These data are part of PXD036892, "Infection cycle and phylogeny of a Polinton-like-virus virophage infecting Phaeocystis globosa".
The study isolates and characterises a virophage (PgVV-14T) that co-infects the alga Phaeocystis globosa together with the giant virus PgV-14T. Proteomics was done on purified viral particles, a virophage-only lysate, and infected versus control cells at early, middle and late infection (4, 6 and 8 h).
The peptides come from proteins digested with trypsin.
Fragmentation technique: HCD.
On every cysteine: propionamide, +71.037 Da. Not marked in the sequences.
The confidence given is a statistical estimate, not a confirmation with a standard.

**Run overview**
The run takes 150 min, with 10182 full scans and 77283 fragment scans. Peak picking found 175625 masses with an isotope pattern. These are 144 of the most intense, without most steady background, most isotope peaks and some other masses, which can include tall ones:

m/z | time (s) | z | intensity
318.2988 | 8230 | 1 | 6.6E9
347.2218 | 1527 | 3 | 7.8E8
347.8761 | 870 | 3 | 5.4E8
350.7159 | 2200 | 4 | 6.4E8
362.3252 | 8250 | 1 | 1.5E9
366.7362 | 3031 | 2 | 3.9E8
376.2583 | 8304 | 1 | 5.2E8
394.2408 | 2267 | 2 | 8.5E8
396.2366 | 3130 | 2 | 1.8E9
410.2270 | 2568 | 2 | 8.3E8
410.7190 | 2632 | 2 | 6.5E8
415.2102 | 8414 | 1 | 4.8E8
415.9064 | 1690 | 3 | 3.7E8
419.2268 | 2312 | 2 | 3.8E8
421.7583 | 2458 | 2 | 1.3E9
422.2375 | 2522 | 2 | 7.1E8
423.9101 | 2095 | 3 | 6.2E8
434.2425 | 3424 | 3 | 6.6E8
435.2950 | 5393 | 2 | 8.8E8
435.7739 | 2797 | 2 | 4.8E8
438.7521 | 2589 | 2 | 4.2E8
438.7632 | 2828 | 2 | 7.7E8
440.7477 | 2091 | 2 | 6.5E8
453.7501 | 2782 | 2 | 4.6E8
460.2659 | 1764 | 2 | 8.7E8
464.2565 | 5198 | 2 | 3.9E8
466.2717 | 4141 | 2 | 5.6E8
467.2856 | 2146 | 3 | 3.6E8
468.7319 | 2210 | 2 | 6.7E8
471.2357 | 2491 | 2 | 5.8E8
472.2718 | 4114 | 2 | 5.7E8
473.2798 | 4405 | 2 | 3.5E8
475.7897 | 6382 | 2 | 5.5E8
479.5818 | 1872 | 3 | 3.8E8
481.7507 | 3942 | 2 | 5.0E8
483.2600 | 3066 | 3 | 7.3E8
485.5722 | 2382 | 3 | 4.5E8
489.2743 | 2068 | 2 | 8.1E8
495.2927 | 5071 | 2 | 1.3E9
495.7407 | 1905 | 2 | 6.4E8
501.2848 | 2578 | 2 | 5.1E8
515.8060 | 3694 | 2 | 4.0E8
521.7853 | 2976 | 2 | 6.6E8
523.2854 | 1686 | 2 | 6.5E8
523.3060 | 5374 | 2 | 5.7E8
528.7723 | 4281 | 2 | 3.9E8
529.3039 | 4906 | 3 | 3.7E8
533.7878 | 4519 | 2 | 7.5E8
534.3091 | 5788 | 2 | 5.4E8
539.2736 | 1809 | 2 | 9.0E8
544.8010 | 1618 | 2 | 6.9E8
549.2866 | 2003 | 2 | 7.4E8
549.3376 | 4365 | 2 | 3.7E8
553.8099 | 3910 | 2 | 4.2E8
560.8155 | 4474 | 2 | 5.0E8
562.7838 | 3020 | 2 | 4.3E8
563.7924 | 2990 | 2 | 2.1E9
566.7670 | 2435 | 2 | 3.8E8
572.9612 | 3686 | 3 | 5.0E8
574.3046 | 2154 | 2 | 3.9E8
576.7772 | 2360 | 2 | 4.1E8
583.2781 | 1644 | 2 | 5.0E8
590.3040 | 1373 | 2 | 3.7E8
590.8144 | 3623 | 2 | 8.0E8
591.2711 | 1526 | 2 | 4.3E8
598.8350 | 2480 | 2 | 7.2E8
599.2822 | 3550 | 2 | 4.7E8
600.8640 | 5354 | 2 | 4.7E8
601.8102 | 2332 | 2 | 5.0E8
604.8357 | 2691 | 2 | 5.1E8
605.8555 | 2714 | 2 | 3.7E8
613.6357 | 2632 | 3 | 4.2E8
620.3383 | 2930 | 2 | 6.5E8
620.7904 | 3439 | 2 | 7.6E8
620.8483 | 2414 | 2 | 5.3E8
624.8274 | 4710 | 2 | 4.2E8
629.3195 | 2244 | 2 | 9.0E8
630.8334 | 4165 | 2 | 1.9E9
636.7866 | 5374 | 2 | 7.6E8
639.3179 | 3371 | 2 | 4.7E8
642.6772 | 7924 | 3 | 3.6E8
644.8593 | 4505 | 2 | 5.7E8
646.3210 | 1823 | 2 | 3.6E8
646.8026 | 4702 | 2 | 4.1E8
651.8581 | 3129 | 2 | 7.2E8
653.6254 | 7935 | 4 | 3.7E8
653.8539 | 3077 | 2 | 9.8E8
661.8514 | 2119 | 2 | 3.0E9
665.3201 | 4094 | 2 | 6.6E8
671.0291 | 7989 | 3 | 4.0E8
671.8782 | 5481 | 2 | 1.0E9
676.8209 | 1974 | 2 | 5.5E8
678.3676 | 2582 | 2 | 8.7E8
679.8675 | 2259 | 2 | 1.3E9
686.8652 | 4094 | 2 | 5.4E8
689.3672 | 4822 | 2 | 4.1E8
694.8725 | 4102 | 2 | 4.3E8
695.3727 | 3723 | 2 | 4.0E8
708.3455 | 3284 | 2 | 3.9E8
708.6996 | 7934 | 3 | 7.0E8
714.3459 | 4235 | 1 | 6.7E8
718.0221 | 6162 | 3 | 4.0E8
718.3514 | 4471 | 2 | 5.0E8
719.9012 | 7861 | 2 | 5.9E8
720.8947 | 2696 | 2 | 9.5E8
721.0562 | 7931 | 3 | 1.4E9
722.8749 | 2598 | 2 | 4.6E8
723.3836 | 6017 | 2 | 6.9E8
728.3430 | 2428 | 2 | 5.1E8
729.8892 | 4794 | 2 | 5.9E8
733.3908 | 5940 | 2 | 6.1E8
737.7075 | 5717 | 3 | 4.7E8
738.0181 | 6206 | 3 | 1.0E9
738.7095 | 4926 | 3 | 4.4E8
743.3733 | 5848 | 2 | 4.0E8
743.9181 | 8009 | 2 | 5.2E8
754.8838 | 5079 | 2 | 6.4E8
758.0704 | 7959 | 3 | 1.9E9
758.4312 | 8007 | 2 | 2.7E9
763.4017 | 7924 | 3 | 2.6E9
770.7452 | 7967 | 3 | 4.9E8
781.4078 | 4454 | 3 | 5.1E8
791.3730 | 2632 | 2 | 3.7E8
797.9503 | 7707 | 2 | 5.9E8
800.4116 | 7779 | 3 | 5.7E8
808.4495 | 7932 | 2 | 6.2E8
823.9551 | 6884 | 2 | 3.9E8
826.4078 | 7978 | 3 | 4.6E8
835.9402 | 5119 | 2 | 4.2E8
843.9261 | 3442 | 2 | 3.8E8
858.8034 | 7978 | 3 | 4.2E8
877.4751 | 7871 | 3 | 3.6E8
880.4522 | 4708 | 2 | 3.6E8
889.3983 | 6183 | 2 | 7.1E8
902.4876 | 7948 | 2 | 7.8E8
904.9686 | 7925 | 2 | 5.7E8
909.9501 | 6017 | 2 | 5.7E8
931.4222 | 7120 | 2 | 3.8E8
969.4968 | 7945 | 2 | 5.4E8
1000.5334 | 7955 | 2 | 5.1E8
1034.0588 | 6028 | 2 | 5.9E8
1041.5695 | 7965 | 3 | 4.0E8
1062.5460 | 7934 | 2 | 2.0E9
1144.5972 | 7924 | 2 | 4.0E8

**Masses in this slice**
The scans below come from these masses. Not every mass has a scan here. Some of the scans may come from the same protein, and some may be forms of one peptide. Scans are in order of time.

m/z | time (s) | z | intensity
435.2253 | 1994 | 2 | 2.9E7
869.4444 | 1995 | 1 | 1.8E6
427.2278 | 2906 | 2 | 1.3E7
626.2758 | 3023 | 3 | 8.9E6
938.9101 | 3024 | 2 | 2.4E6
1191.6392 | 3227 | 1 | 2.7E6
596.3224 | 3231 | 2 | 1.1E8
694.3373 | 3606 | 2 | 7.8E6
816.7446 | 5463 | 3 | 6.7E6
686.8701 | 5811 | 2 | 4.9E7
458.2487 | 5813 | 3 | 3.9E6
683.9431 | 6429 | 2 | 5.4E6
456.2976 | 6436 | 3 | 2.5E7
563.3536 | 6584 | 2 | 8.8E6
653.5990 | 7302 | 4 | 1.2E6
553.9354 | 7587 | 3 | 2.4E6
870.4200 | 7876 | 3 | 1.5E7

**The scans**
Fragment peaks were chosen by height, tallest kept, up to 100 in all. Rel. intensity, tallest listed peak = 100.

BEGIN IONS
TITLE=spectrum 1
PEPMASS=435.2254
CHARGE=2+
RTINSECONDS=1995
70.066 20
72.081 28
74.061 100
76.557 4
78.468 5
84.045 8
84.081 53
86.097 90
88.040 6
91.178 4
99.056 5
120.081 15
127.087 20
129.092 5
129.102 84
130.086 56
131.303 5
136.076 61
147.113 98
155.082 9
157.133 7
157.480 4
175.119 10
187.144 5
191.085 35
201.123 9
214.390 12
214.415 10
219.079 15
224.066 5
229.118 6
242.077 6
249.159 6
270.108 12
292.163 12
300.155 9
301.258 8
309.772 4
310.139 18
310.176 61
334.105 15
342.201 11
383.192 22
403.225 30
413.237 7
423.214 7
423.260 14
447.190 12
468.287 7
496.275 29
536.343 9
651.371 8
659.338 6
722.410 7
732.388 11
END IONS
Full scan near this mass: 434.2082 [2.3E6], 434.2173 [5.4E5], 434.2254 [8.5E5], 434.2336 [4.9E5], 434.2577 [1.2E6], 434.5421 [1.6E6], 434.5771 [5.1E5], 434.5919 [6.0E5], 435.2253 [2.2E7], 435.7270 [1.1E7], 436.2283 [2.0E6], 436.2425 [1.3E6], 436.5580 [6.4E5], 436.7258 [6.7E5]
Marked peaks: 147.113: y1 +K; 310.176: y2 +Y; 423.260: y3 +L; 536.343: y4 +I; 651.371: y5 +D; 722.410: y6 +A; 219.079: b2 +M[+15.9949]A; 334.105: b3 +D; 447.190: b4 +I; 129.102: y1-H2O; 130.086: y1-NH3; 292.163: y2-H2O; 155.082: b2-CH4SO; 270.108: b3-CH4SO; 383.192: b4-CH4SO; 496.275: b5-CH4SO; 659.338: b6-CH4SO; 191.085: a2; 403.225: prec-CH4SO²⁺; 201.123: internal-DI-CO; 229.118: internal-DI; 300.155: internal-ADI; 342.201: internal-DIL; 413.237: internal-ADIL; 84.081: K-NH3 immonium; 86.097: L/I immonium; 88.040: D immonium; 136.076: Y immonium
Match: M[+15.9949]ADILYK
Certainty: 0.99
Other possibilities: none in contention
Protein: CbbX (cbbX, R9ZVH0, Phaeocystis globosa)

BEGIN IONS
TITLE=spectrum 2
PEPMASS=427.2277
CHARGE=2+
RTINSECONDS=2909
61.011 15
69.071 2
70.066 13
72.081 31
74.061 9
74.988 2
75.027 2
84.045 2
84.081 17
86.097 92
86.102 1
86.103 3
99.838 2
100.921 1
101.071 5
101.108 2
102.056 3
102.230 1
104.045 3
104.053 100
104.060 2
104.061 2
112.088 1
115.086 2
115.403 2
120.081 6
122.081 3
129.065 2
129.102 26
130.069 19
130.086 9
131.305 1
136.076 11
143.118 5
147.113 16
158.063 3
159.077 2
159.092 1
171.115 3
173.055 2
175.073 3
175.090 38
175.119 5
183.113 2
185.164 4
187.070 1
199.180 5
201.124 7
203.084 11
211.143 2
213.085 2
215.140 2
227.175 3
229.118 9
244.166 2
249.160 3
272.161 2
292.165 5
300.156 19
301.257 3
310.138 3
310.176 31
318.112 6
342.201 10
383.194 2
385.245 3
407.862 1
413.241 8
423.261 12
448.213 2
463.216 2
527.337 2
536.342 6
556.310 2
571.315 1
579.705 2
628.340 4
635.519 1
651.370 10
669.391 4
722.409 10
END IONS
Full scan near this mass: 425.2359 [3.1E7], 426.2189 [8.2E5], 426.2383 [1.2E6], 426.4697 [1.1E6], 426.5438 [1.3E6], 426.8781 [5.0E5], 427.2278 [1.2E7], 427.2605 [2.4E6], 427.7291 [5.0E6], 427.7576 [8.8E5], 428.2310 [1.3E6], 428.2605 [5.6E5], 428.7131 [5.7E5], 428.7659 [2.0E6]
Relative to scan 1, the neutral mass is about 16.00 Da lighter. Recurring here: that scan's y1, y2, y3, y4, y5 and y6. Shifted by that mass: scan 1's b2 to 203.084, b3 to 318.112.
Marked peaks: 147.113: y1 +K; 310.176: y2 +Y; 423.261: y3 +L; 536.342: y4 +I; 651.370: y5 +D; 722.409: y6 +A; 203.084: b2 +MA; 318.112: b3 +D; 129.102: y1-H2O; 130.086: y1-NH3; 292.165: y2-H2O; 175.090: a2; 159.077: internal-AD-CO; 187.070: internal-AD; 199.180: internal-IL-CO; 201.124: internal-DI-CO; 227.175: internal-IL; 229.118: internal-DI; 300.156: internal-ADI; 342.201: internal-DIL; 413.241: internal-ADIL; 84.081: K-NH3 immonium; 86.097: L/I immonium; 101.108: K immonium; 104.053: M immonium; 136.076: Y immonium
Match: MADILYK
Certainty: 0.99
Other possibilities: none in contention
Protein: CbbX (cbbX, R9ZVH0, Phaeocystis globosa)

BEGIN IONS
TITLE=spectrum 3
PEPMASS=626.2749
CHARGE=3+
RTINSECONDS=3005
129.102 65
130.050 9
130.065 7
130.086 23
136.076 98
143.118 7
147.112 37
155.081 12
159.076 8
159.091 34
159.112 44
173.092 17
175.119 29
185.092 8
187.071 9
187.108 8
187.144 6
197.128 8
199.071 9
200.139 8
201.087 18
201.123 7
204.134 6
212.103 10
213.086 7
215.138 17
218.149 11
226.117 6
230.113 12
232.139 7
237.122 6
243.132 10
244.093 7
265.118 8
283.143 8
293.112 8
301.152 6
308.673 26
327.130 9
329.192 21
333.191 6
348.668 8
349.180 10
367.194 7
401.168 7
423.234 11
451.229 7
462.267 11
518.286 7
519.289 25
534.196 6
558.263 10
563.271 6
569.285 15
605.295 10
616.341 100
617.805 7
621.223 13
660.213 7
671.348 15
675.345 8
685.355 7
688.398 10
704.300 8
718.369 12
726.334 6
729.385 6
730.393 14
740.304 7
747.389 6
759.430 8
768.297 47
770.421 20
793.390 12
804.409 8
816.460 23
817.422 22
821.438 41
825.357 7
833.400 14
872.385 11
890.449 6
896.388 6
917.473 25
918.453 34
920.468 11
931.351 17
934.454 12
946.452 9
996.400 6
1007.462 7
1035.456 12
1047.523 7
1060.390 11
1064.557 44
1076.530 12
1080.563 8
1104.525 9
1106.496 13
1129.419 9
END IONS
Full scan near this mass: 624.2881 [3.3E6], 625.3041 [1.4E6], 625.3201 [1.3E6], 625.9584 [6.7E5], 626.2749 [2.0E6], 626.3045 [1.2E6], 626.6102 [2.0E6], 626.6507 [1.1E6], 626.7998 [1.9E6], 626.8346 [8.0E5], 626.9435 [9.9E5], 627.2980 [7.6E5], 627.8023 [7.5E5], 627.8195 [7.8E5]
Marked peaks: 175.119: y1 +R; 349.180: y3 +SS; 462.267: y4 +L; 519.289: y5 +G; 616.341: y6 +P; 308.673: y6²⁺; 730.393: y7 +N; 817.422: y8 +S; 946.452: y9 +E; 534.196: b4; 621.223: b5 +S; 768.297: b6 +F; 931.351: b7 +Y; 1060.390: b8 +E; 872.385: y15-H2O²⁺; 401.168: b3-H2O; 201.087: b3-H2O²⁺; 704.300: b6-CH4SO; 996.400: b8-CH4SO; 1129.419: b9-H2O; 740.304: a6; 136.076: Y immonium
Match: DRM[+15.9949]DSFYESNPGLSSR
Certainty: 0.99
Other possibilities: none in contention
Protein: CbbX (cbbX, R9ZVH0, Phaeocystis globosa)

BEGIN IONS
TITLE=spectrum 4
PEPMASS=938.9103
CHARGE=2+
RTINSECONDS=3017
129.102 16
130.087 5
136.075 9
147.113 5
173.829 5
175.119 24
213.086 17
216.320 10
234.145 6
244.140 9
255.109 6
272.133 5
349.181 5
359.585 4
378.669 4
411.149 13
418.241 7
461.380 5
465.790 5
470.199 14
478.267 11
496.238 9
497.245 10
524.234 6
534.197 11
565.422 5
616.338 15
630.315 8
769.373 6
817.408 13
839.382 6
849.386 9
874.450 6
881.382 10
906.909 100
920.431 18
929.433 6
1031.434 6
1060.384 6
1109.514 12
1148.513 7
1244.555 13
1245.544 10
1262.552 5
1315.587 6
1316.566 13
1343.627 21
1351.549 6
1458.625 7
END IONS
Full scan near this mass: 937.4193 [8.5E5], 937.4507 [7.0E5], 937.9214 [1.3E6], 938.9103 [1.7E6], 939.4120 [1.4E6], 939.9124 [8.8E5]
The same neutral mass as scan 3, at another charge and at about the same time. Recurring here: scan 3's b4, b8, y1, y3, y6 and y8.
Marked peaks: 175.119: y1 +R; 349.181: y3 +SS; 616.338: y6 +PGL; 817.408: y8 +SN; 1109.514: y10 +YE; 1343.627: y12 +SF; 1458.625: y13 +D; 881.382: y15²⁺ +RM[+15.9949]; 272.133: b2 +DR; 534.197: b4 +M[+15.9949]D; 1060.384: b8; 929.433: y9-NH3; 849.386: y15-CH4SO²⁺; 255.109: b2-NH3; 470.199: b4-CH4SO; 1351.549: b12-CH4SO; 244.140: a2; 906.909: prec-CH4SO²⁺; 136.075: Y immonium
Match: DRM[+15.9949]DSFYESNPGLSSR
Certainty: 0.99
Other possibilities: none in contention
Protein: CbbX (cbbX, R9ZVH0, Phaeocystis globosa)

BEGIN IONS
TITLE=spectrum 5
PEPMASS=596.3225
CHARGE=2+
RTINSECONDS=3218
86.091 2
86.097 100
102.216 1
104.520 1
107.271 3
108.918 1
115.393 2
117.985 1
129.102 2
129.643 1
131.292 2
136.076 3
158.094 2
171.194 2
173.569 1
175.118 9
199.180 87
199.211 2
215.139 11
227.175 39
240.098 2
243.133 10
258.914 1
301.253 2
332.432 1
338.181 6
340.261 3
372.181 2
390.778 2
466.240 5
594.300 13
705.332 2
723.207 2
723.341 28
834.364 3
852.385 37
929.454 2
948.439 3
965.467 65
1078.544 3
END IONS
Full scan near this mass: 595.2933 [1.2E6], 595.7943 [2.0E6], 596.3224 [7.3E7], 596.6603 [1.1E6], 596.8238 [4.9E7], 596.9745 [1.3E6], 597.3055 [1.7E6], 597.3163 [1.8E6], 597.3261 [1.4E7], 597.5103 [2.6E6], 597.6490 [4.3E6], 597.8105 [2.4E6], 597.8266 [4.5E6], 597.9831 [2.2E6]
Marked peaks: 175.118: y1 +R; 338.181: y2 +Y; 466.240: y3 +Q; 594.300: y4 +Q; 723.341: y5 +E; 852.385: y6 +E; 965.467: y7 +L; 1078.544: y8 +I; 227.175: b2 +LI; 340.261: b3 +L; 158.094: y1-NH3; 705.332: y5-H2O; 834.364: y6-H2O; 948.439: y7-NH3; 199.180: a2; 215.139: internal-LE-CO; 243.133: internal-LE; 86.097: L/I immonium; 136.076: Y immonium
Match: LILEEQQYR
Certainty: 0.99
Other possibilities: none in contention
Protein: CbbX (cbbX, R9ZVH0, Phaeocystis globosa)

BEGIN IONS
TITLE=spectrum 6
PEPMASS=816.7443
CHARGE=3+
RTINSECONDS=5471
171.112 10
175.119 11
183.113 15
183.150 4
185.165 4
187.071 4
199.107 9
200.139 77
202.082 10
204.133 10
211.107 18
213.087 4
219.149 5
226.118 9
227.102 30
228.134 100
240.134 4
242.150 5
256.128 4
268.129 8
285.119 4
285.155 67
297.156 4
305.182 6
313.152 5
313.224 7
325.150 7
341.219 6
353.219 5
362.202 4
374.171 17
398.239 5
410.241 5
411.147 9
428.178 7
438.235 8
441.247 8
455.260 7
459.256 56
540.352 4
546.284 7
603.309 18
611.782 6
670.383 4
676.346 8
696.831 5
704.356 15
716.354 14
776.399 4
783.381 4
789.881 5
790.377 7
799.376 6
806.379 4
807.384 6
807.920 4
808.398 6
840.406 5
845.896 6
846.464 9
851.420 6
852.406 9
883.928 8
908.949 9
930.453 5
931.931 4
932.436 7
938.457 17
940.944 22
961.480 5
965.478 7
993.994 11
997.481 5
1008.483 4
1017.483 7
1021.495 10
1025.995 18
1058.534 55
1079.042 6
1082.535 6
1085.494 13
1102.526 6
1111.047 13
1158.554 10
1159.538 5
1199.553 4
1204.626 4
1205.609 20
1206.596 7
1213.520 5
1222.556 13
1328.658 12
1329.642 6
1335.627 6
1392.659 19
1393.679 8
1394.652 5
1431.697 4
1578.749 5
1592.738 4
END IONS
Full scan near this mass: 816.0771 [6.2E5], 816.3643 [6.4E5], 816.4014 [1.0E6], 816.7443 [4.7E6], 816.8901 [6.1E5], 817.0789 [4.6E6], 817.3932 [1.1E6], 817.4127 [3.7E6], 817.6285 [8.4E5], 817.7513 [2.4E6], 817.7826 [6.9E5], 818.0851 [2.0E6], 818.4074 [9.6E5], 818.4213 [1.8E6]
Marked peaks: 204.133: y2 +GK; 305.182: y3 +T; 362.202: y4 +G; 459.256: y5 +P; 546.284: y6 +S; 603.309: y7 +G; 704.356: y8 +T; 851.420: y9 +F; 938.457: y10 +S; 1085.494: y11 +M[+15.9949]; 1222.556: y12 +H; 611.782: y12²⁺; 1335.627: y13 +L; 1392.659: y14 +G; 696.831: y14²⁺; 1578.749: y16 +SV; 789.881: y16²⁺; 840.406: y17²⁺ +T; 883.928: y18²⁺ +S; 940.944: y19²⁺ +N; 997.481: y20²⁺ +I; 1025.995: y21²⁺ +G; 1082.535: y22²⁺ +L; 1111.047: y23²⁺ +G; 228.134: b2 +NL; 285.155: b3 +G; 398.239: b4 +L; 455.260: b5 +G; 441.247: y5-H2O; 1021.495: y11-CH4SO; 1158.554: y12-CH4SO; 1328.658: y14-CH4SO; 908.949: y19-CH4SO²⁺; 931.931: y19-H2O²⁺; 932.436: y19-NH3²⁺; 993.994: y21-CH4SO²⁺; 1017.483: y21-NH3²⁺; 1079.042: y23-CH4SO²⁺; 1102.526: y23-NH3²⁺; 211.107: b2-NH3; 268.129: b3-NH3; 438.235: b5-NH3; 200.139: a2; 171.112: internal-LG; 202.082: internal-NS; 256.128: internal-PGT; 313.152: internal-PGTG; 341.219: internal-LGLG; 790.377: y16²⁺ isotope
Match: NLGLGINSTSVGLHM[+15.9949]SFTGSPGTGK
Certainty: 0.99
Other possibilities: none in contention
Protein: CbbX (cbbX, R9ZVH0, Phaeocystis globosa)

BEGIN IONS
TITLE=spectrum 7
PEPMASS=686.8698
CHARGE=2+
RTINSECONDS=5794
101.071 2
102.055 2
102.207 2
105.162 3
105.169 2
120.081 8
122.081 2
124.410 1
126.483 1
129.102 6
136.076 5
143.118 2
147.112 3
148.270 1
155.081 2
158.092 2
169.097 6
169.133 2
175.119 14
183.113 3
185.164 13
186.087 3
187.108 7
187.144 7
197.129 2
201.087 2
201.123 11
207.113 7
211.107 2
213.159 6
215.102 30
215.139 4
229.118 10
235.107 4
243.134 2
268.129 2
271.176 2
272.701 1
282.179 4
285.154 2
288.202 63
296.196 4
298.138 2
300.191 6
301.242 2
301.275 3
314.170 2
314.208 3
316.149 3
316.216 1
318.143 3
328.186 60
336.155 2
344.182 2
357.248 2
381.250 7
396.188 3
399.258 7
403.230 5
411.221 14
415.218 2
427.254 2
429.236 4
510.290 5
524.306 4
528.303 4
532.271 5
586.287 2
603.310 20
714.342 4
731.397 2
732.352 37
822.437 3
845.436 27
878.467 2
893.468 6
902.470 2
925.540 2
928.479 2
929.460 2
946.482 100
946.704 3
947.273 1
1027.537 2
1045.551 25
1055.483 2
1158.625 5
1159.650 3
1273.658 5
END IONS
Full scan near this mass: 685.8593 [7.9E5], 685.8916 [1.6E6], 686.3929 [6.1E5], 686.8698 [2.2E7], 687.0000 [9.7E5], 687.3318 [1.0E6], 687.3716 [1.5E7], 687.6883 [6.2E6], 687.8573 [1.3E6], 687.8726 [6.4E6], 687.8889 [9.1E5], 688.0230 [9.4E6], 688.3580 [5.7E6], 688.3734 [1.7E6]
Marked peaks: 175.119: y1 +R; 288.202: y2 +I; 403.230: y3 +D; 532.271: y4 +E; 603.310: y5 +A; 732.352: y6 +E; 845.436: y7 +I; 946.482: y8 +T; 1045.551: y9 +V; 1158.625: y10 +L; 1273.658: y11 +D; 215.102: b2 +VD; 328.186: b3 +L; 427.254: b4 +V; 528.303: b5 +T; 158.092: y1-NH3; 271.176: y2-NH3; 586.287: y5-NH3; 714.342: y6-H2O; 928.479: y8-H2O; 929.460: y8-NH3; 1027.537: y9-H2O; 510.290: b5-H2O; 187.108: a2; 300.191: a3; 399.258: a4; 183.113: internal-VT-H2O; 185.164: internal-LV-CO; 187.144: internal-TI-CO; 197.129: internal-TI-H2O; 201.087: internal-EA; 201.123: internal-VT; 213.159: internal-LV; 215.139: internal-TI; 229.118: internal-DL; 243.134: internal-IE; 296.196: internal-LVT-H2O; 314.170: internal-IEA; 314.208: internal-LVT; 344.182: internal-TIE; 415.218: internal-TIEA; 429.236: internal-DLVT; 102.055: E immonium
Match: VDLVTIEAEDIR
Certainty: 0.99
Other possibilities: none in contention
Protein: CbbX (cbbX, R9ZVH0, Phaeocystis globosa)

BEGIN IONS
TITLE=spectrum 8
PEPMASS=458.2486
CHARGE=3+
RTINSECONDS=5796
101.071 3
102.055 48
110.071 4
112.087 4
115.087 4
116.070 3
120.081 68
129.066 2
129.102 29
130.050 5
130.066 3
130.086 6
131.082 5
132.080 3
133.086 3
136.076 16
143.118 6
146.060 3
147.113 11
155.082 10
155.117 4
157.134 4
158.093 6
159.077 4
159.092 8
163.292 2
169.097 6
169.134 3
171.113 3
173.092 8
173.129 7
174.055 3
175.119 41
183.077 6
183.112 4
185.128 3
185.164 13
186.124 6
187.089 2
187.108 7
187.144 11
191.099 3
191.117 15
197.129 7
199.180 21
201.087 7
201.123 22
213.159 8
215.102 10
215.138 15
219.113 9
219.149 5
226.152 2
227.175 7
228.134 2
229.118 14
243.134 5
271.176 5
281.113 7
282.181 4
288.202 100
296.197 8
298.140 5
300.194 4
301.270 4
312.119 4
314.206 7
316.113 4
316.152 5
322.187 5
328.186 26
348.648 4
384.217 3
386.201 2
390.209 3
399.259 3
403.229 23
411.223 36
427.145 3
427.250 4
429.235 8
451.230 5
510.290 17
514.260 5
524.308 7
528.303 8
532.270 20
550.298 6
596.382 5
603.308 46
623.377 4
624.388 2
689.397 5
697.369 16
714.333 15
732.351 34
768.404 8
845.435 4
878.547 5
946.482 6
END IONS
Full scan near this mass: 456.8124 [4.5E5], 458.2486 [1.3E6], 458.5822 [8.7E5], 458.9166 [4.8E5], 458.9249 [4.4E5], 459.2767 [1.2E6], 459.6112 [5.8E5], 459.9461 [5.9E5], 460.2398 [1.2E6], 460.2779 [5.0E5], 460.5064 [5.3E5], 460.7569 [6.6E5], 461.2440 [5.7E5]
The same neutral mass as scan 7, in a different charge state and at about the same time. Shared peaks include that scan's y1, y2, y3, y4, y5, y6, y7 and y8.
Marked peaks: 175.119: y1 +R; 288.202: y2 +I; 403.229: y3 +D; 532.270: y4 +E; 603.308: y5 +A; 732.351: y6 +E; 845.435: y7 +I; 946.482: y8 +T; 215.102: b2 +VD; 328.186: b3 +L; 427.250: b4 +V; 528.303: b5 +T; 158.093: y1-NH3; 271.176: y2-NH3; 386.201: y3-NH3; 514.260: y4-H2O; 714.333: y6-H2O; 510.290: b5-H2O; 623.377: b6-H2O; 187.108: a2; 300.194: a3; 399.259: a4; 296.197: internal-LVT-H2O; 314.206: internal-LVT; 316.113: internal-AED; 429.235: internal-DLVT; 102.055: E immonium; 112.087: R-NH3 immonium
Match: VDLVTIEAEDIR
Certainty: 0.99
Other possibilities: none in contention
Protein: CbbX (cbbX, R9ZVH0, Phaeocystis globosa)

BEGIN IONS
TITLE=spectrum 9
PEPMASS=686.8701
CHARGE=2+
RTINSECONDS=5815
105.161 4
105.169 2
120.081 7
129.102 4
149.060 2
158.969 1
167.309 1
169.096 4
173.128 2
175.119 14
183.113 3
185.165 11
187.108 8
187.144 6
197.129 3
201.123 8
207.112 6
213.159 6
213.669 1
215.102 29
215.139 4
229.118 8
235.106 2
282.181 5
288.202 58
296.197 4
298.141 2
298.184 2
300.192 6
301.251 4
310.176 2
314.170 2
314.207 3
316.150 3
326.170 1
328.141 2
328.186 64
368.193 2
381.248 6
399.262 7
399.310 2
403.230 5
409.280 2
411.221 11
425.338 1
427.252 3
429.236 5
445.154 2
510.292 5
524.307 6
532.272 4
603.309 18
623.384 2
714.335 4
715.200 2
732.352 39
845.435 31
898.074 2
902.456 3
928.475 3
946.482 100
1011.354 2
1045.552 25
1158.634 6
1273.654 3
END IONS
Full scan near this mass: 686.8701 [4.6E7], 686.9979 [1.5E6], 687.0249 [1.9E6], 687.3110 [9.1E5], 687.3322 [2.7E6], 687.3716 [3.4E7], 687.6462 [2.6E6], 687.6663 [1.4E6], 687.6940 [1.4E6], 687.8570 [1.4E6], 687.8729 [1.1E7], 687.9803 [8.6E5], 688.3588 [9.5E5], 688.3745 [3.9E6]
The same precursor as scan 7 and at about the same time. Shared peaks include scan 7's y4, y5, y6, y7, y8, y9, y10 and y11.
Marked peaks: 175.119: y1 +R; 288.202: y2 +I; 403.230: y3 +D; 532.272: y4 +E; 603.309: y5 +A; 732.352: y6 +E; 845.435: y7 +I; 946.482: y8 +T; 1045.552: y9 +V; 1158.634: y10 +L; 1273.654: y11 +D; 215.102: b2 +VD; 328.186: b3 +L; 427.252: b4 +V; 714.335: y6-H2O; 928.475: y8-H2O; 310.176: b3-H2O; 510.292: b5-H2O; 187.108: a2; 300.192: a3; 399.262: a4; 173.128: internal-VT-CO; 183.113: internal-VT-H2O; 185.165: internal-LV-CO; 187.144: internal-TI-CO; 197.129: internal-TI-H2O; 201.123: internal-VT; 213.159: internal-LV; 215.139: internal-TI; 229.118: internal-DL; 296.197: internal-LVT-H2O; 314.170: internal-IEA; 314.207: internal-LVT; 429.236: internal-DLVT; 445.154: internal-EAED
Match: VDLVTIEAEDIR
Certainty: 0.99
Other possibilities: none in contention
Protein: CbbX (cbbX, R9ZVH0, Phaeocystis globosa)

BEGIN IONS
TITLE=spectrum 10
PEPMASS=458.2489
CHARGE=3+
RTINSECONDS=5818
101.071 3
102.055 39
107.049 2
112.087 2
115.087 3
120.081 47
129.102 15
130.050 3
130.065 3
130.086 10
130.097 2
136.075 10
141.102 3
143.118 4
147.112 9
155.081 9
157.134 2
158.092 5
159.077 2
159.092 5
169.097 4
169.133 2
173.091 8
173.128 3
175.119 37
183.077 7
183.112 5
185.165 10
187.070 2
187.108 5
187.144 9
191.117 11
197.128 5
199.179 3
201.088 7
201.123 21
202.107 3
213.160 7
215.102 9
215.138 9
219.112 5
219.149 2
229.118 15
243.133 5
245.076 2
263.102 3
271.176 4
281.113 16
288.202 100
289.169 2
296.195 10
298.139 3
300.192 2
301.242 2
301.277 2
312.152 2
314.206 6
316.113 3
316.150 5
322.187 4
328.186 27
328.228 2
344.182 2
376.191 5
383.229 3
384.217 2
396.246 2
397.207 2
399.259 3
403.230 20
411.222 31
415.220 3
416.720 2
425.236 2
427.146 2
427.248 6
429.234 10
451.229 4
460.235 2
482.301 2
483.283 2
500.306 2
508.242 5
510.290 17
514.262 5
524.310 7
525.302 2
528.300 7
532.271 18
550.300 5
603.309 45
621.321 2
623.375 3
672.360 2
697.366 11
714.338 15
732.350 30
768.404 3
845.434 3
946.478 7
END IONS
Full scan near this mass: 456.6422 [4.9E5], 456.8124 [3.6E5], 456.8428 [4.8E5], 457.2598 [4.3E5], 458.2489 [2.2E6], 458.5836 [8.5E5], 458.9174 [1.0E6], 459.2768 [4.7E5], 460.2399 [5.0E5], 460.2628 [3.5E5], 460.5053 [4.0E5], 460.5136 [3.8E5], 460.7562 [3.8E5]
Same neutral mass as scan 7, in a different charge state and at about the same time. The peaks in common include scan 7's y1, y2, y3, y4, y5, y6, y7 and y8.
Marked peaks: 175.119: y1 +R; 288.202: y2 +I; 403.230: y3 +D; 532.271: y4 +E; 603.309: y5 +A; 732.350: y6 +E; 845.434: y7 +I; 946.478: y8 +T; 215.102: b2 +VD; 328.186: b3 +L; 528.300: b5 +VT; 158.092: y1-NH3; 271.176: y2-NH3; 514.262: y4-H2O; 714.338: y6-H2O; 510.290: b5-H2O; 623.375: b6-H2O; 187.108: a2; 300.192: a3; 500.306: a5; 173.091: internal-EA-CO; 173.128: internal-VT-CO; 183.077: internal-EA-H2O; 183.112: internal-VT-H2O; 185.165: internal-LV-CO; 187.144: internal-TI-CO; 197.128: internal-TI-H2O; 201.088: internal-EA; 201.123: internal-VT; 213.160: internal-LV; 215.138: internal-TI; 229.118: internal-DL; 243.133: internal-IE; 245.076: internal-ED; 296.195: internal-LVT-H2O; 314.206: internal-LVT; 316.113: internal-AED; 344.182: internal-TIE; 415.220: internal-TIEA; 429.234: internal-DLVT; 102.055: E immonium; 112.087: R-NH3 immonium
Match: VDLVTIEAEDIR
Certainty: 0.99
Other possibilities: none in contention
Protein: CbbX (cbbX, R9ZVH0, Phaeocystis globosa)

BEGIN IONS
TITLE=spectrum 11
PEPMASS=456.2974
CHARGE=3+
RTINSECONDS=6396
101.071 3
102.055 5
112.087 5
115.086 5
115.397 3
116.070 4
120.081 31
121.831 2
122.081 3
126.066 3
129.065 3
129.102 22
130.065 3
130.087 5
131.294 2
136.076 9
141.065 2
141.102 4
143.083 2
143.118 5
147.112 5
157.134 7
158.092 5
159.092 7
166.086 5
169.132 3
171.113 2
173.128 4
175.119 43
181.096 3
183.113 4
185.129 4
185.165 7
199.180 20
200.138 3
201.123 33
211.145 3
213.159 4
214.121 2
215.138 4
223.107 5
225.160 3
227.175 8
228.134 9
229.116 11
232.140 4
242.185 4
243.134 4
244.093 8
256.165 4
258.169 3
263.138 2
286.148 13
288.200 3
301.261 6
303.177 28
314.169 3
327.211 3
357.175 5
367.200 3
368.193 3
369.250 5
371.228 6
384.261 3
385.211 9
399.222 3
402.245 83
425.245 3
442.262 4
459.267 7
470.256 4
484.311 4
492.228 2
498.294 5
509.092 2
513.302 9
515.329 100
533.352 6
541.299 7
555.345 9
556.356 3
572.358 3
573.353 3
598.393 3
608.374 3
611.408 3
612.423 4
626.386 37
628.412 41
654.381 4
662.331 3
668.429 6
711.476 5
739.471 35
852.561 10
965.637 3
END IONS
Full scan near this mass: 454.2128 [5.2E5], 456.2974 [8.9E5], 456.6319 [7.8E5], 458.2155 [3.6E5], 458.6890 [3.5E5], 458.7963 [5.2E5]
Marked peaks: 175.119: y1 +R; 303.177: y2 +Q; 402.245: y3 +V; 515.329: y4 +L; 258.169: y4²⁺; 628.412: y5 +L; 242.185: b2 +IK; 371.228: b3 +E; 484.311: b4 +I; 555.345: b5 +A; 626.386: b6 +A; 739.471: b7 +L; 852.561: b8 +L; 965.637: b9 +L; 158.092: y1-NH3; 286.148: y2-NH3; 225.160: b2-NH3; 608.374: b6-H2O; 598.393: a6; 711.476: a7; 115.086: internal-AA-CO; 143.083: internal-AA; 157.134: internal-IA-CO; 185.129: internal-IA; 185.165: internal-LV-CO; 199.180: internal-LL-CO; 200.138: internal-VQ-CO; 213.159: internal-LV; 215.138: internal-EI-CO; 227.175: internal-LL; 228.134: internal-VQ; 243.134: internal-EI; 256.165: internal-IAA; 314.169: internal-EIA; 369.250: internal-IAAL; 442.262: internal-KEIA; 101.071: Q immonium; 102.055: E immonium; 112.087: R-NH3 immonium
Match: IKEIAALLLVQR
Certainty: 0.98
Other possibilities: none in contention
Protein: CbbX (cbbX, R9ZVH0, Phaeocystis globosa)

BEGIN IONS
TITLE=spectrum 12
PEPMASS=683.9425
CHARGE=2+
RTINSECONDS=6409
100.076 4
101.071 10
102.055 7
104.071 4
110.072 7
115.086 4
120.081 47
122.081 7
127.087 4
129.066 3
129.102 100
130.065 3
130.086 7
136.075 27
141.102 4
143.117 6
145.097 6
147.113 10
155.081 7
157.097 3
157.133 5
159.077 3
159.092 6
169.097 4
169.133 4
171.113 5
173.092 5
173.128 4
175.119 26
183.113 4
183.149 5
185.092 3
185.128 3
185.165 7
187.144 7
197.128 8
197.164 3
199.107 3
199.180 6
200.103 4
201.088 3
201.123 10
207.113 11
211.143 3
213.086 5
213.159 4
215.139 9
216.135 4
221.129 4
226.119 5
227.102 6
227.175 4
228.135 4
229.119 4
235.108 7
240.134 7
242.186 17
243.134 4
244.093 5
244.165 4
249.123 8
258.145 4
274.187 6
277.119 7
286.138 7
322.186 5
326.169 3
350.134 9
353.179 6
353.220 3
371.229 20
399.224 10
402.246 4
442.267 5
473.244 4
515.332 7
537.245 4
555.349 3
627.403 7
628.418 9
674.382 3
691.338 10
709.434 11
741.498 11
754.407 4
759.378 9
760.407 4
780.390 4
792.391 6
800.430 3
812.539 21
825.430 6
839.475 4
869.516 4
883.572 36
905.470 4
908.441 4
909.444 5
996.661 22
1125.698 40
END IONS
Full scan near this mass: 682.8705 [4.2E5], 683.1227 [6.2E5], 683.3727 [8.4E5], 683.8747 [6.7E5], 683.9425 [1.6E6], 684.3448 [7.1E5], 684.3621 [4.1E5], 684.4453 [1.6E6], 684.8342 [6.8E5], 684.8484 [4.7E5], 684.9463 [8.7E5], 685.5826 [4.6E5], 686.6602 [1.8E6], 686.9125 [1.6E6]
Same neutral mass as scan 11, in a different charge state and at about the same time. Recurring here: scan 11's b2, b3, b5, y1, y3, y4 and y5.
Marked peaks: 175.119: y1 +R; 402.246: y3 +VQ; 515.332: y4 +L; 628.418: y5 +L; 741.498: y6 +L; 812.539: y7 +A; 883.572: y8 +A; 996.661: y9 +I; 1125.698: y10 +E; 627.403: y11²⁺ +K; 242.186: b2 +IK; 371.229: b3 +E; 555.349: b5 +IA; 353.220: b3-H2O; 442.267: internal-KEIA; 101.071: Q immonium; 102.055: E immonium
Match: IKEIAALLLVQR
Certainty: 0.99
Other possibilities: none in contention
Protein: CbbX (cbbX, R9ZVH0, Phaeocystis globosa)

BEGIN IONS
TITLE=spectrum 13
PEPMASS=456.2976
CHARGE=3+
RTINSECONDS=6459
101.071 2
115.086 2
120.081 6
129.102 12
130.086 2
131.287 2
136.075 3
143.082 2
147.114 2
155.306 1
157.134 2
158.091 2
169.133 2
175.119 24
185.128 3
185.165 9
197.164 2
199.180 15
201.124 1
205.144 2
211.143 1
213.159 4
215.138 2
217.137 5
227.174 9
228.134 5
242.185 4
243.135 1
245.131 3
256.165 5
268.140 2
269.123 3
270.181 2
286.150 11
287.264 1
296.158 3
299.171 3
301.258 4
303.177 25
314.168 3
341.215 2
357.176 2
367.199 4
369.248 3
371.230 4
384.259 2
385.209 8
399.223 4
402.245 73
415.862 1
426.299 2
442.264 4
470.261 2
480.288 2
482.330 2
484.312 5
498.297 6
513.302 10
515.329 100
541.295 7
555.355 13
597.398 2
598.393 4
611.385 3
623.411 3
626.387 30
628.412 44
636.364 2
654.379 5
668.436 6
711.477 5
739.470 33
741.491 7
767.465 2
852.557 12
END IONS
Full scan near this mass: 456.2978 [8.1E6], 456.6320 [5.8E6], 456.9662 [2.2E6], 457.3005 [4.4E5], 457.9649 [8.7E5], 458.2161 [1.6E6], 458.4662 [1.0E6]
Same neutral mass as scan 12, at another charge. Shared peaks include that scan's b2, b3, b5, y1, y3, y4, y5 and y6.
Marked peaks: 175.119: y1 +R; 303.177: y2 +Q; 402.245: y3 +V; 515.329: y4 +L; 628.412: y5 +L; 741.491: y6 +L; 242.185: b2 +IK; 371.230: b3 +E; 484.312: b4 +I; 555.355: b5 +A; 626.387: b6 +A; 739.470: b7 +L; 852.557: b8 +L; 158.091: y1-NH3; 286.150: y2-NH3; 611.385: y5-NH3; 598.393: a6; 711.477: a7; 115.086: internal-AA-CO; 143.082: internal-AA; 157.134: internal-IA-CO; 185.128: internal-IA; 185.165: internal-LV-CO; 199.180: internal-LL-CO; 213.159: internal-LV; 215.138: internal-EI-CO; 227.174: internal-LL; 228.134: internal-VQ; 243.135: internal-EI; 256.165: internal-IAA; 341.215: internal-LVQ; 369.248: internal-IAAL; 385.209: internal-EIAA; 442.264: internal-KEIA; 101.071: Q immonium
Match: IKEIAALLLVQR
Certainty: 0.98
Other possibilities: none in contention
Protein: CbbX (cbbX, R9ZVH0, Phaeocystis globosa)

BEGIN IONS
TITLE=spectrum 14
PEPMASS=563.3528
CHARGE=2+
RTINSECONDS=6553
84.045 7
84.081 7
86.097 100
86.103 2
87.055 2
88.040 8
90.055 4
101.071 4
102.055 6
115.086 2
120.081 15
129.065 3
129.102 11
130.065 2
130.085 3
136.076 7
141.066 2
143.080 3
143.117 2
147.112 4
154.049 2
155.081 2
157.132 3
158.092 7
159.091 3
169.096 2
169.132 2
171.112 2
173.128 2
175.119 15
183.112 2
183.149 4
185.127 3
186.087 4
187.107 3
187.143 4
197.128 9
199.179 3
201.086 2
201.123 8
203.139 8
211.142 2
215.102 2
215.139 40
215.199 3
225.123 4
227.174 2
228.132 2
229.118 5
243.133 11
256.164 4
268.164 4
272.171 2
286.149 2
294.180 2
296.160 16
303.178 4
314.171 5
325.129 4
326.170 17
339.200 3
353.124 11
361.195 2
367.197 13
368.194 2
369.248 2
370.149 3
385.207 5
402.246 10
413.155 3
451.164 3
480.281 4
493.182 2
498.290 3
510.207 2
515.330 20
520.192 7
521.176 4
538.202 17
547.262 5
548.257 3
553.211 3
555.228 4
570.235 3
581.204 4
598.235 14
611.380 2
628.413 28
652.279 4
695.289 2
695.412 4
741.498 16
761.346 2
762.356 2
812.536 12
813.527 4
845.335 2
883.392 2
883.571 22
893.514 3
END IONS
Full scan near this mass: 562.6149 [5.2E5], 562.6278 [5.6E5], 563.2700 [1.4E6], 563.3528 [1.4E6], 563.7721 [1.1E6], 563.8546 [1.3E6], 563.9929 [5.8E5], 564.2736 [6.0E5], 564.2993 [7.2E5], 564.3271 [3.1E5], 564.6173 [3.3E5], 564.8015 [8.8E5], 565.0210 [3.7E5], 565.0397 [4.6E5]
Compared with scan 11, this peptide measures about 241.18 Da lighter. The peaks in common include scan 11's y1, y2, y3, y4 and y5. Shifted by that mass: that scan's b4 to 243.133 (b2 here), b5 to 314.171 (b3 here), b6 to 385.207 (b4 here), b7 to 498.290 (b5 here), b8 to 611.380 (b6 here).
Marked peaks: 175.119: y1 +R; 303.178: y2 +Q; 402.246: y3 +V; 515.330: y4 +L; 628.413: y5 +L; 741.498: y6 +L; 812.536: y7 +A; 883.571: y8 +A; 243.133: b2 +EI; 314.171: b3 +A; 385.207: b4 +A; 498.290: b5 +L; 611.380: b6 +L; 158.092: y1-NH3; 286.149: y2-NH3; 225.123: b2-H2O; 296.160: b3-H2O; 367.197: b4-H2O; 480.281: b5-H2O; 102.055: a1; 215.139: a2; 115.086: internal-AA-CO; 143.080: internal-AA; 157.132: internal-IA-CO; 185.127: internal-IA; 199.179: internal-LL-CO; 227.174: internal-LL; 228.132: internal-VQ; 256.164: internal-IAA; 369.248: internal-IAAL; 84.045: E-H2O immonium; 86.097: L/I immonium; 101.071: Q immonium
Match: EIAALLLVQR
Certainty: 0.99
Other possibilities: none in contention
Protein: CbbX (cbbX, R9ZVH0, Phaeocystis globosa)

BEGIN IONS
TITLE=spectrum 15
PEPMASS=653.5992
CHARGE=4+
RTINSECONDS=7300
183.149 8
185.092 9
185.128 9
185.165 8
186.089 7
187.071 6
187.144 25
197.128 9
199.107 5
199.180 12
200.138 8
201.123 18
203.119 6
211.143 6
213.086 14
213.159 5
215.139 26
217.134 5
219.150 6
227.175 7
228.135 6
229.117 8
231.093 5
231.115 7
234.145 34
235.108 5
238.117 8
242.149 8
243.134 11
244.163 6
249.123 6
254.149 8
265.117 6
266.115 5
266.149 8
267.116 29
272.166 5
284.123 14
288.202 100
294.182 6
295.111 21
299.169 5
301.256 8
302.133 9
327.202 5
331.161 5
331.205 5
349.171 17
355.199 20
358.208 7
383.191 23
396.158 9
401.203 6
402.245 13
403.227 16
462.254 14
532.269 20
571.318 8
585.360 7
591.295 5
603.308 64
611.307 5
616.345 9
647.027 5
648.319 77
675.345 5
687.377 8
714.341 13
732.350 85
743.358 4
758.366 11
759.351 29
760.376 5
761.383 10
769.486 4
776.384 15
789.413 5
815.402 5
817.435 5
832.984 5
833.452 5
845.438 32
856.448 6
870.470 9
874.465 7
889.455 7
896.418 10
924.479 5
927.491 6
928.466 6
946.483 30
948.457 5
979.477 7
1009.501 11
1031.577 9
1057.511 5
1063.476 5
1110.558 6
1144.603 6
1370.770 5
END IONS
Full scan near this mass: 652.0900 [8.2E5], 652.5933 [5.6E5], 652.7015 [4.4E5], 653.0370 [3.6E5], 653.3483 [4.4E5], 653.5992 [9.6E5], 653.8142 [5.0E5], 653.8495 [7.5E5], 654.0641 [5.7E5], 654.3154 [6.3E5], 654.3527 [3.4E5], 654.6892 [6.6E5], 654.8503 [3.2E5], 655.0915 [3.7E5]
Marked peaks: 288.202: y2 +IR; 403.227: y3 +D; 532.269: y4 +E; 603.308: y5 +A; 732.350: y6 +E; 845.438: y7 +I; 946.483: y8 +T; 295.111: b2 +M[+15.9949]F; 396.158: b3 +T; 896.418: b8; 1009.501: b9 +L; 1110.558: b10 +T; 714.341: y6-H2O; 928.466: y8-H2O; 231.115: b2-CH4SO; 611.307: b11-NH3²⁺; 874.465: b16-H2O²⁺; 267.116: a2
Match: M[+15.9949]FTSGDKILTKVDLVTIEAEDIR at M+1
Certainty: 0.99
Other possibilities: none in contention
Protein: CbbX (cbbX, R9ZVH0, Phaeocystis globosa)

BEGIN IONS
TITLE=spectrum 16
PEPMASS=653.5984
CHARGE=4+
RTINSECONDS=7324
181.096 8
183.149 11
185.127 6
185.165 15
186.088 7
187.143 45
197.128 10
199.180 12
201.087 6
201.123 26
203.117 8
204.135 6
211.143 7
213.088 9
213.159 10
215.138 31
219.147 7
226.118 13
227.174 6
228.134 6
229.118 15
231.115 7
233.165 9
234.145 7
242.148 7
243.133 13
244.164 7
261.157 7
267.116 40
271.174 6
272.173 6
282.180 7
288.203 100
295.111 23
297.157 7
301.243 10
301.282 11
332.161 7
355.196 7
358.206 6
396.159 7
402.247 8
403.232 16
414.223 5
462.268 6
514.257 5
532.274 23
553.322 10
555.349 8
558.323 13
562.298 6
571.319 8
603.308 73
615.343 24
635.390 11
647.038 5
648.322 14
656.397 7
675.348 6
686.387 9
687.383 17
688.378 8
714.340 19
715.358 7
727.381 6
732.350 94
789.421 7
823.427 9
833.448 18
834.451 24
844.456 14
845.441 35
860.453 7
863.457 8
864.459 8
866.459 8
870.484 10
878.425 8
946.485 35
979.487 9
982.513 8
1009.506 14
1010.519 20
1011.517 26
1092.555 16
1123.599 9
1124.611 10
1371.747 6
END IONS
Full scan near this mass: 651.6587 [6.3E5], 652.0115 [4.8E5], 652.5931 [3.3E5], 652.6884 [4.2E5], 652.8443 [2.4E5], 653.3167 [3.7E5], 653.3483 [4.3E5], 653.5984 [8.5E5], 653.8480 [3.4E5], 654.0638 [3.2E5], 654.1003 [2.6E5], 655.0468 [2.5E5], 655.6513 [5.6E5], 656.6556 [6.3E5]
Marked peaks: 288.203: y2 +IR; 403.232: y3 +D; 532.274: y4 +E; 603.308: y5 +A; 732.350: y6 +E; 845.441: y7 +I; 946.485: y8 +T; 295.111: b2 +M[+15.9949]F; 396.159: b3 +T; 1009.506: b9; 271.174: y2-NH3; 514.257: y4-H2O; 714.340: y6-H2O; 414.223: y7-H2O²⁺; 571.319: y10-NH3²⁺; 231.115: b2-CH4SO; 332.161: b3-CH4SO; 1092.555: b10-H2O; 267.116: a2; 185.165: internal-LV-CO; 187.143: internal-LT-CO; 197.128: internal-LT-H2O; 199.180: internal-IL-CO; 201.087: internal-EA; 201.123: internal-VT; 213.159: internal-LV; 215.138: internal-LT; 227.174: internal-IL; 229.118: internal-DL; 243.133: internal-IE
Match: M[+15.9949]FTSGDKILTKVDLVTIEAEDIR at M+1
Certainty: 0.90
Other possibilities: none in contention
Protein: CbbX (cbbX, R9ZVH0, Phaeocystis globosa)

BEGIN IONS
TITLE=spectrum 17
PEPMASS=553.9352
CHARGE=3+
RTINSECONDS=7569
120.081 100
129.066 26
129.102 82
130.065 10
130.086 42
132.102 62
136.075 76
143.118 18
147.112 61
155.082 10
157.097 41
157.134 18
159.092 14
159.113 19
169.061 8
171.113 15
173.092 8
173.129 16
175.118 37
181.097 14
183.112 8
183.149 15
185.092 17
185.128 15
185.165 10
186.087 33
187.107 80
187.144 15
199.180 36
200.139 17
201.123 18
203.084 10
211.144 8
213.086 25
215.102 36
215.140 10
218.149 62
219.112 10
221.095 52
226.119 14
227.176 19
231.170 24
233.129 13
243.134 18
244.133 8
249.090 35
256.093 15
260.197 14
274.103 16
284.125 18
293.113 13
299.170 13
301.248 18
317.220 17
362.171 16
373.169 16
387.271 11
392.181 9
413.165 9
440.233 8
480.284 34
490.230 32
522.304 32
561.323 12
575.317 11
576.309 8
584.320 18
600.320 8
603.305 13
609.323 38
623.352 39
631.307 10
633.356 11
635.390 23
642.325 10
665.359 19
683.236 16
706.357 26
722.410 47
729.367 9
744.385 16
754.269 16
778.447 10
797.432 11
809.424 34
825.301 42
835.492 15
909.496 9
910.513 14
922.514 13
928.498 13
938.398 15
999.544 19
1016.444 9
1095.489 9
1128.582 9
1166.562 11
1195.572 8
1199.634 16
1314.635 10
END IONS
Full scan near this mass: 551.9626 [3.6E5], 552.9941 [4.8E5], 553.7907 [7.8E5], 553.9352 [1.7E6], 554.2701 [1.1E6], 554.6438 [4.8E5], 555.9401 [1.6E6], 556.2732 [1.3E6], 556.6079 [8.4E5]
Marked peaks: 147.112: y1 +K; 218.149: y2 +A; 317.220: y3 +V; 159.113: y3²⁺; 480.284: y4 +Y; 609.323: y5 +E; 722.410: y6 +L; 835.492: y7 +L; 1128.582: y10 +E[+21.9819]AA; 1199.634: y11 +A; 600.320: y11²⁺; 1314.635: y12 +D; 706.357: y13²⁺ +P; 249.090: b2 +M[+15.9949]T; 683.236: b6; 754.269: b7 +A; 825.301: b8 +A; 938.398: b9 +L; 129.102: y1-H2O; 130.086: y1-NH3; 200.139: y2-H2O; 201.123: y2-NH3; 185.092: b2-CH4SO; 221.095: a2; 284.125: internal-PDA; 392.181: internal-EYV; 136.075: Y immonium
Match: M[+15.9949]TPDAEAALLEYVAK and a sodium ion in place of a proton (+21.982 Da), position not fixed by the fragments
Certainty: 0.90
Other possibilities: none in contention
Protein: CbbX (cbbX, R9ZVH0, Phaeocystis globosa)

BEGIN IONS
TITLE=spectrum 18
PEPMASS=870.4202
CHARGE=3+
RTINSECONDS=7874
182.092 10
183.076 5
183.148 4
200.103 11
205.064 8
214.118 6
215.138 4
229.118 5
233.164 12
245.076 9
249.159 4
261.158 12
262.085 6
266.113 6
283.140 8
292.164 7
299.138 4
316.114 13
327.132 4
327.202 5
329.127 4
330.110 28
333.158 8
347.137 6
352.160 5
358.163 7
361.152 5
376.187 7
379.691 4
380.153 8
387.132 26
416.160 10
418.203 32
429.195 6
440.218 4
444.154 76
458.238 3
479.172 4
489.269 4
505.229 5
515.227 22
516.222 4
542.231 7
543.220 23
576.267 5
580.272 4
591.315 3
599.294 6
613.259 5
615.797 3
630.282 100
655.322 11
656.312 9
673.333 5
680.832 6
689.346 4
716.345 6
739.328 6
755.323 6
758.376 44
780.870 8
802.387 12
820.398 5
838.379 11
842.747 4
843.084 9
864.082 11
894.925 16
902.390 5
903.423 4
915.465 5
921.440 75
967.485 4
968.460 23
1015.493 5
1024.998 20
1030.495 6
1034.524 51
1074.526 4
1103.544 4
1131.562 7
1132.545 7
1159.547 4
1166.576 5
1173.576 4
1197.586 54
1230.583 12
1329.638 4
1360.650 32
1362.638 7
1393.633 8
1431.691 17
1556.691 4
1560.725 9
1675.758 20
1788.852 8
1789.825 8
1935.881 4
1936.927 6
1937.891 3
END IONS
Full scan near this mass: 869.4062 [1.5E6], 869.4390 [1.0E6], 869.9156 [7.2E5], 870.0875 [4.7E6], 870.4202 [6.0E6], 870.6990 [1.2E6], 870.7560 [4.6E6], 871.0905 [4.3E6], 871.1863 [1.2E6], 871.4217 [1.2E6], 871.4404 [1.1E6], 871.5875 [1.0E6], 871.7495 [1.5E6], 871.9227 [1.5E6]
Marked peaks: 418.203: y3 +NER; 630.282: y5 +PD; 758.376: y6 +K; 379.691: y6²⁺; 921.440: y7 +Y; 1034.524: y8 +L; 1197.586: y9 +Y; 599.294: y9²⁺; 1360.650: y10 +Y; 680.832: y10²⁺; 1431.691: y11 +A; 716.345: y11²⁺; 1560.725: y12 +E; 780.870: y12²⁺; 1675.758: y13 +D; 838.379: y13²⁺; 1788.852: y14 +I; 894.925: y14²⁺; 1935.881: y15 +F; 968.460: y15²⁺; 1024.998: y16²⁺ +L; 1074.526: y17²⁺ +V; 1131.562: y19²⁺ +GG; 200.103: b2 +QA; 347.137: b3 +M[+15.9949]; 673.333: b7; 820.398: b8 +F; 515.227: y4-H2O; 613.259: y5-NH3; 903.423: y7-H2O; 182.092: b2-H2O; 183.076: b2-NH3; 283.140: b3-CH4SO; 329.127: b3-H2O; 330.110: b3-NH3; 387.132: b4-NH3; 444.154: b5-NH3; 542.231: b6-H2O; 543.220: b6-NH3; 655.322: b7-H2O; 656.312: b7-NH3; 802.387: b8-H2O; 915.465: b9-H2O; 1030.495: b10-H2O; 1159.547: b11-H2O; 1230.583: b12-H2O; 1393.633: b13-H2O; 1556.691: b14-H2O; 864.082: prec-H2O³⁺; 205.064: internal-M[+15.9949]G; 214.118: internal-GGV; 229.118: internal-ID; 233.164: internal-LF-CO; 245.076: internal-DE; 261.158: internal-LF; 262.085: internal-M[+15.9949]GG; 292.164: internal-YK; 299.138: internal-YY-CO; 316.114: internal-DEA; 327.132: internal-YY; 327.202: internal-GGVL; 358.163: internal-IDE; 361.152: internal-M[+15.9949]GGV; 376.187: internal-FID; 429.195: internal-IDEA; 440.218: internal-YYL; 489.269: internal-LFID; 505.229: internal-FIDE
Match: QAM[+15.9949]GGVLFIDEAYYLYKPDNER at M+1
Certainty: 0.99
Other possibilities: none in contention
Protein: CbbX (cbbX, R9ZVH0, Phaeocystis globosa)

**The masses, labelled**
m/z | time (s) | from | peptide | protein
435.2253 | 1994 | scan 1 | M[+15.9949]ADILYK | cbbX
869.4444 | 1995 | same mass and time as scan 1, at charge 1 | M[+15.9949]ADILYK | cbbX
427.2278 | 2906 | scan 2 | MADILYK | cbbX
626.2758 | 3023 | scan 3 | DRM[+15.9949]DSFYESNPGLSSR | cbbX
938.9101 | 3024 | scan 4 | DRM[+15.9949]DSFYESNPGLSSR | cbbX
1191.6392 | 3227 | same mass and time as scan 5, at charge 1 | LILEEQQYR | cbbX
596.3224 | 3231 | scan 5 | LILEEQQYR | cbbX
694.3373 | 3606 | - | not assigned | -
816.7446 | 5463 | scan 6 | NLGLGINSTSVGLHM[+15.9949]SFTGSPGTGK | cbbX
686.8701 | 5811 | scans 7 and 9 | VDLVTIEAEDIR | cbbX
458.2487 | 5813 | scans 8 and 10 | VDLVTIEAEDIR | cbbX
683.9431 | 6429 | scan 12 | IKEIAALLLVQR | cbbX
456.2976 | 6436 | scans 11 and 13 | IKEIAALLLVQR | cbbX
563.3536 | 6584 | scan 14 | EIAALLLVQR | cbbX
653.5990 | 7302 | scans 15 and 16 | M[+15.9949]FTSGDKILTKVDLVTIEAEDIR at M+1 | cbbX
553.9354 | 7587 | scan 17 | M[+15.9949]TPDAEAALLEYVAK, carrying a sodium ion in place of a proton (+21.982 Da) at an undetermined site | cbbX
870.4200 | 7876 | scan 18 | QAM[+15.9949]GGVLFIDEAYYLYKPDNER at M+1 | cbbX

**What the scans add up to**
- Scans 1, 2, 3, 4, 5, 6, 7, 8, 9, 10, 11, 12, 13, 14, 15, 16, 17 and 18: 10 peptides of CbbX (cbbX, R9ZVH0, Phaeocystis globosa). These scans cover residues 35-46, 50-74, 81-87, 122-143, 173-188, 209-232 and 260-282 of its 290 residues.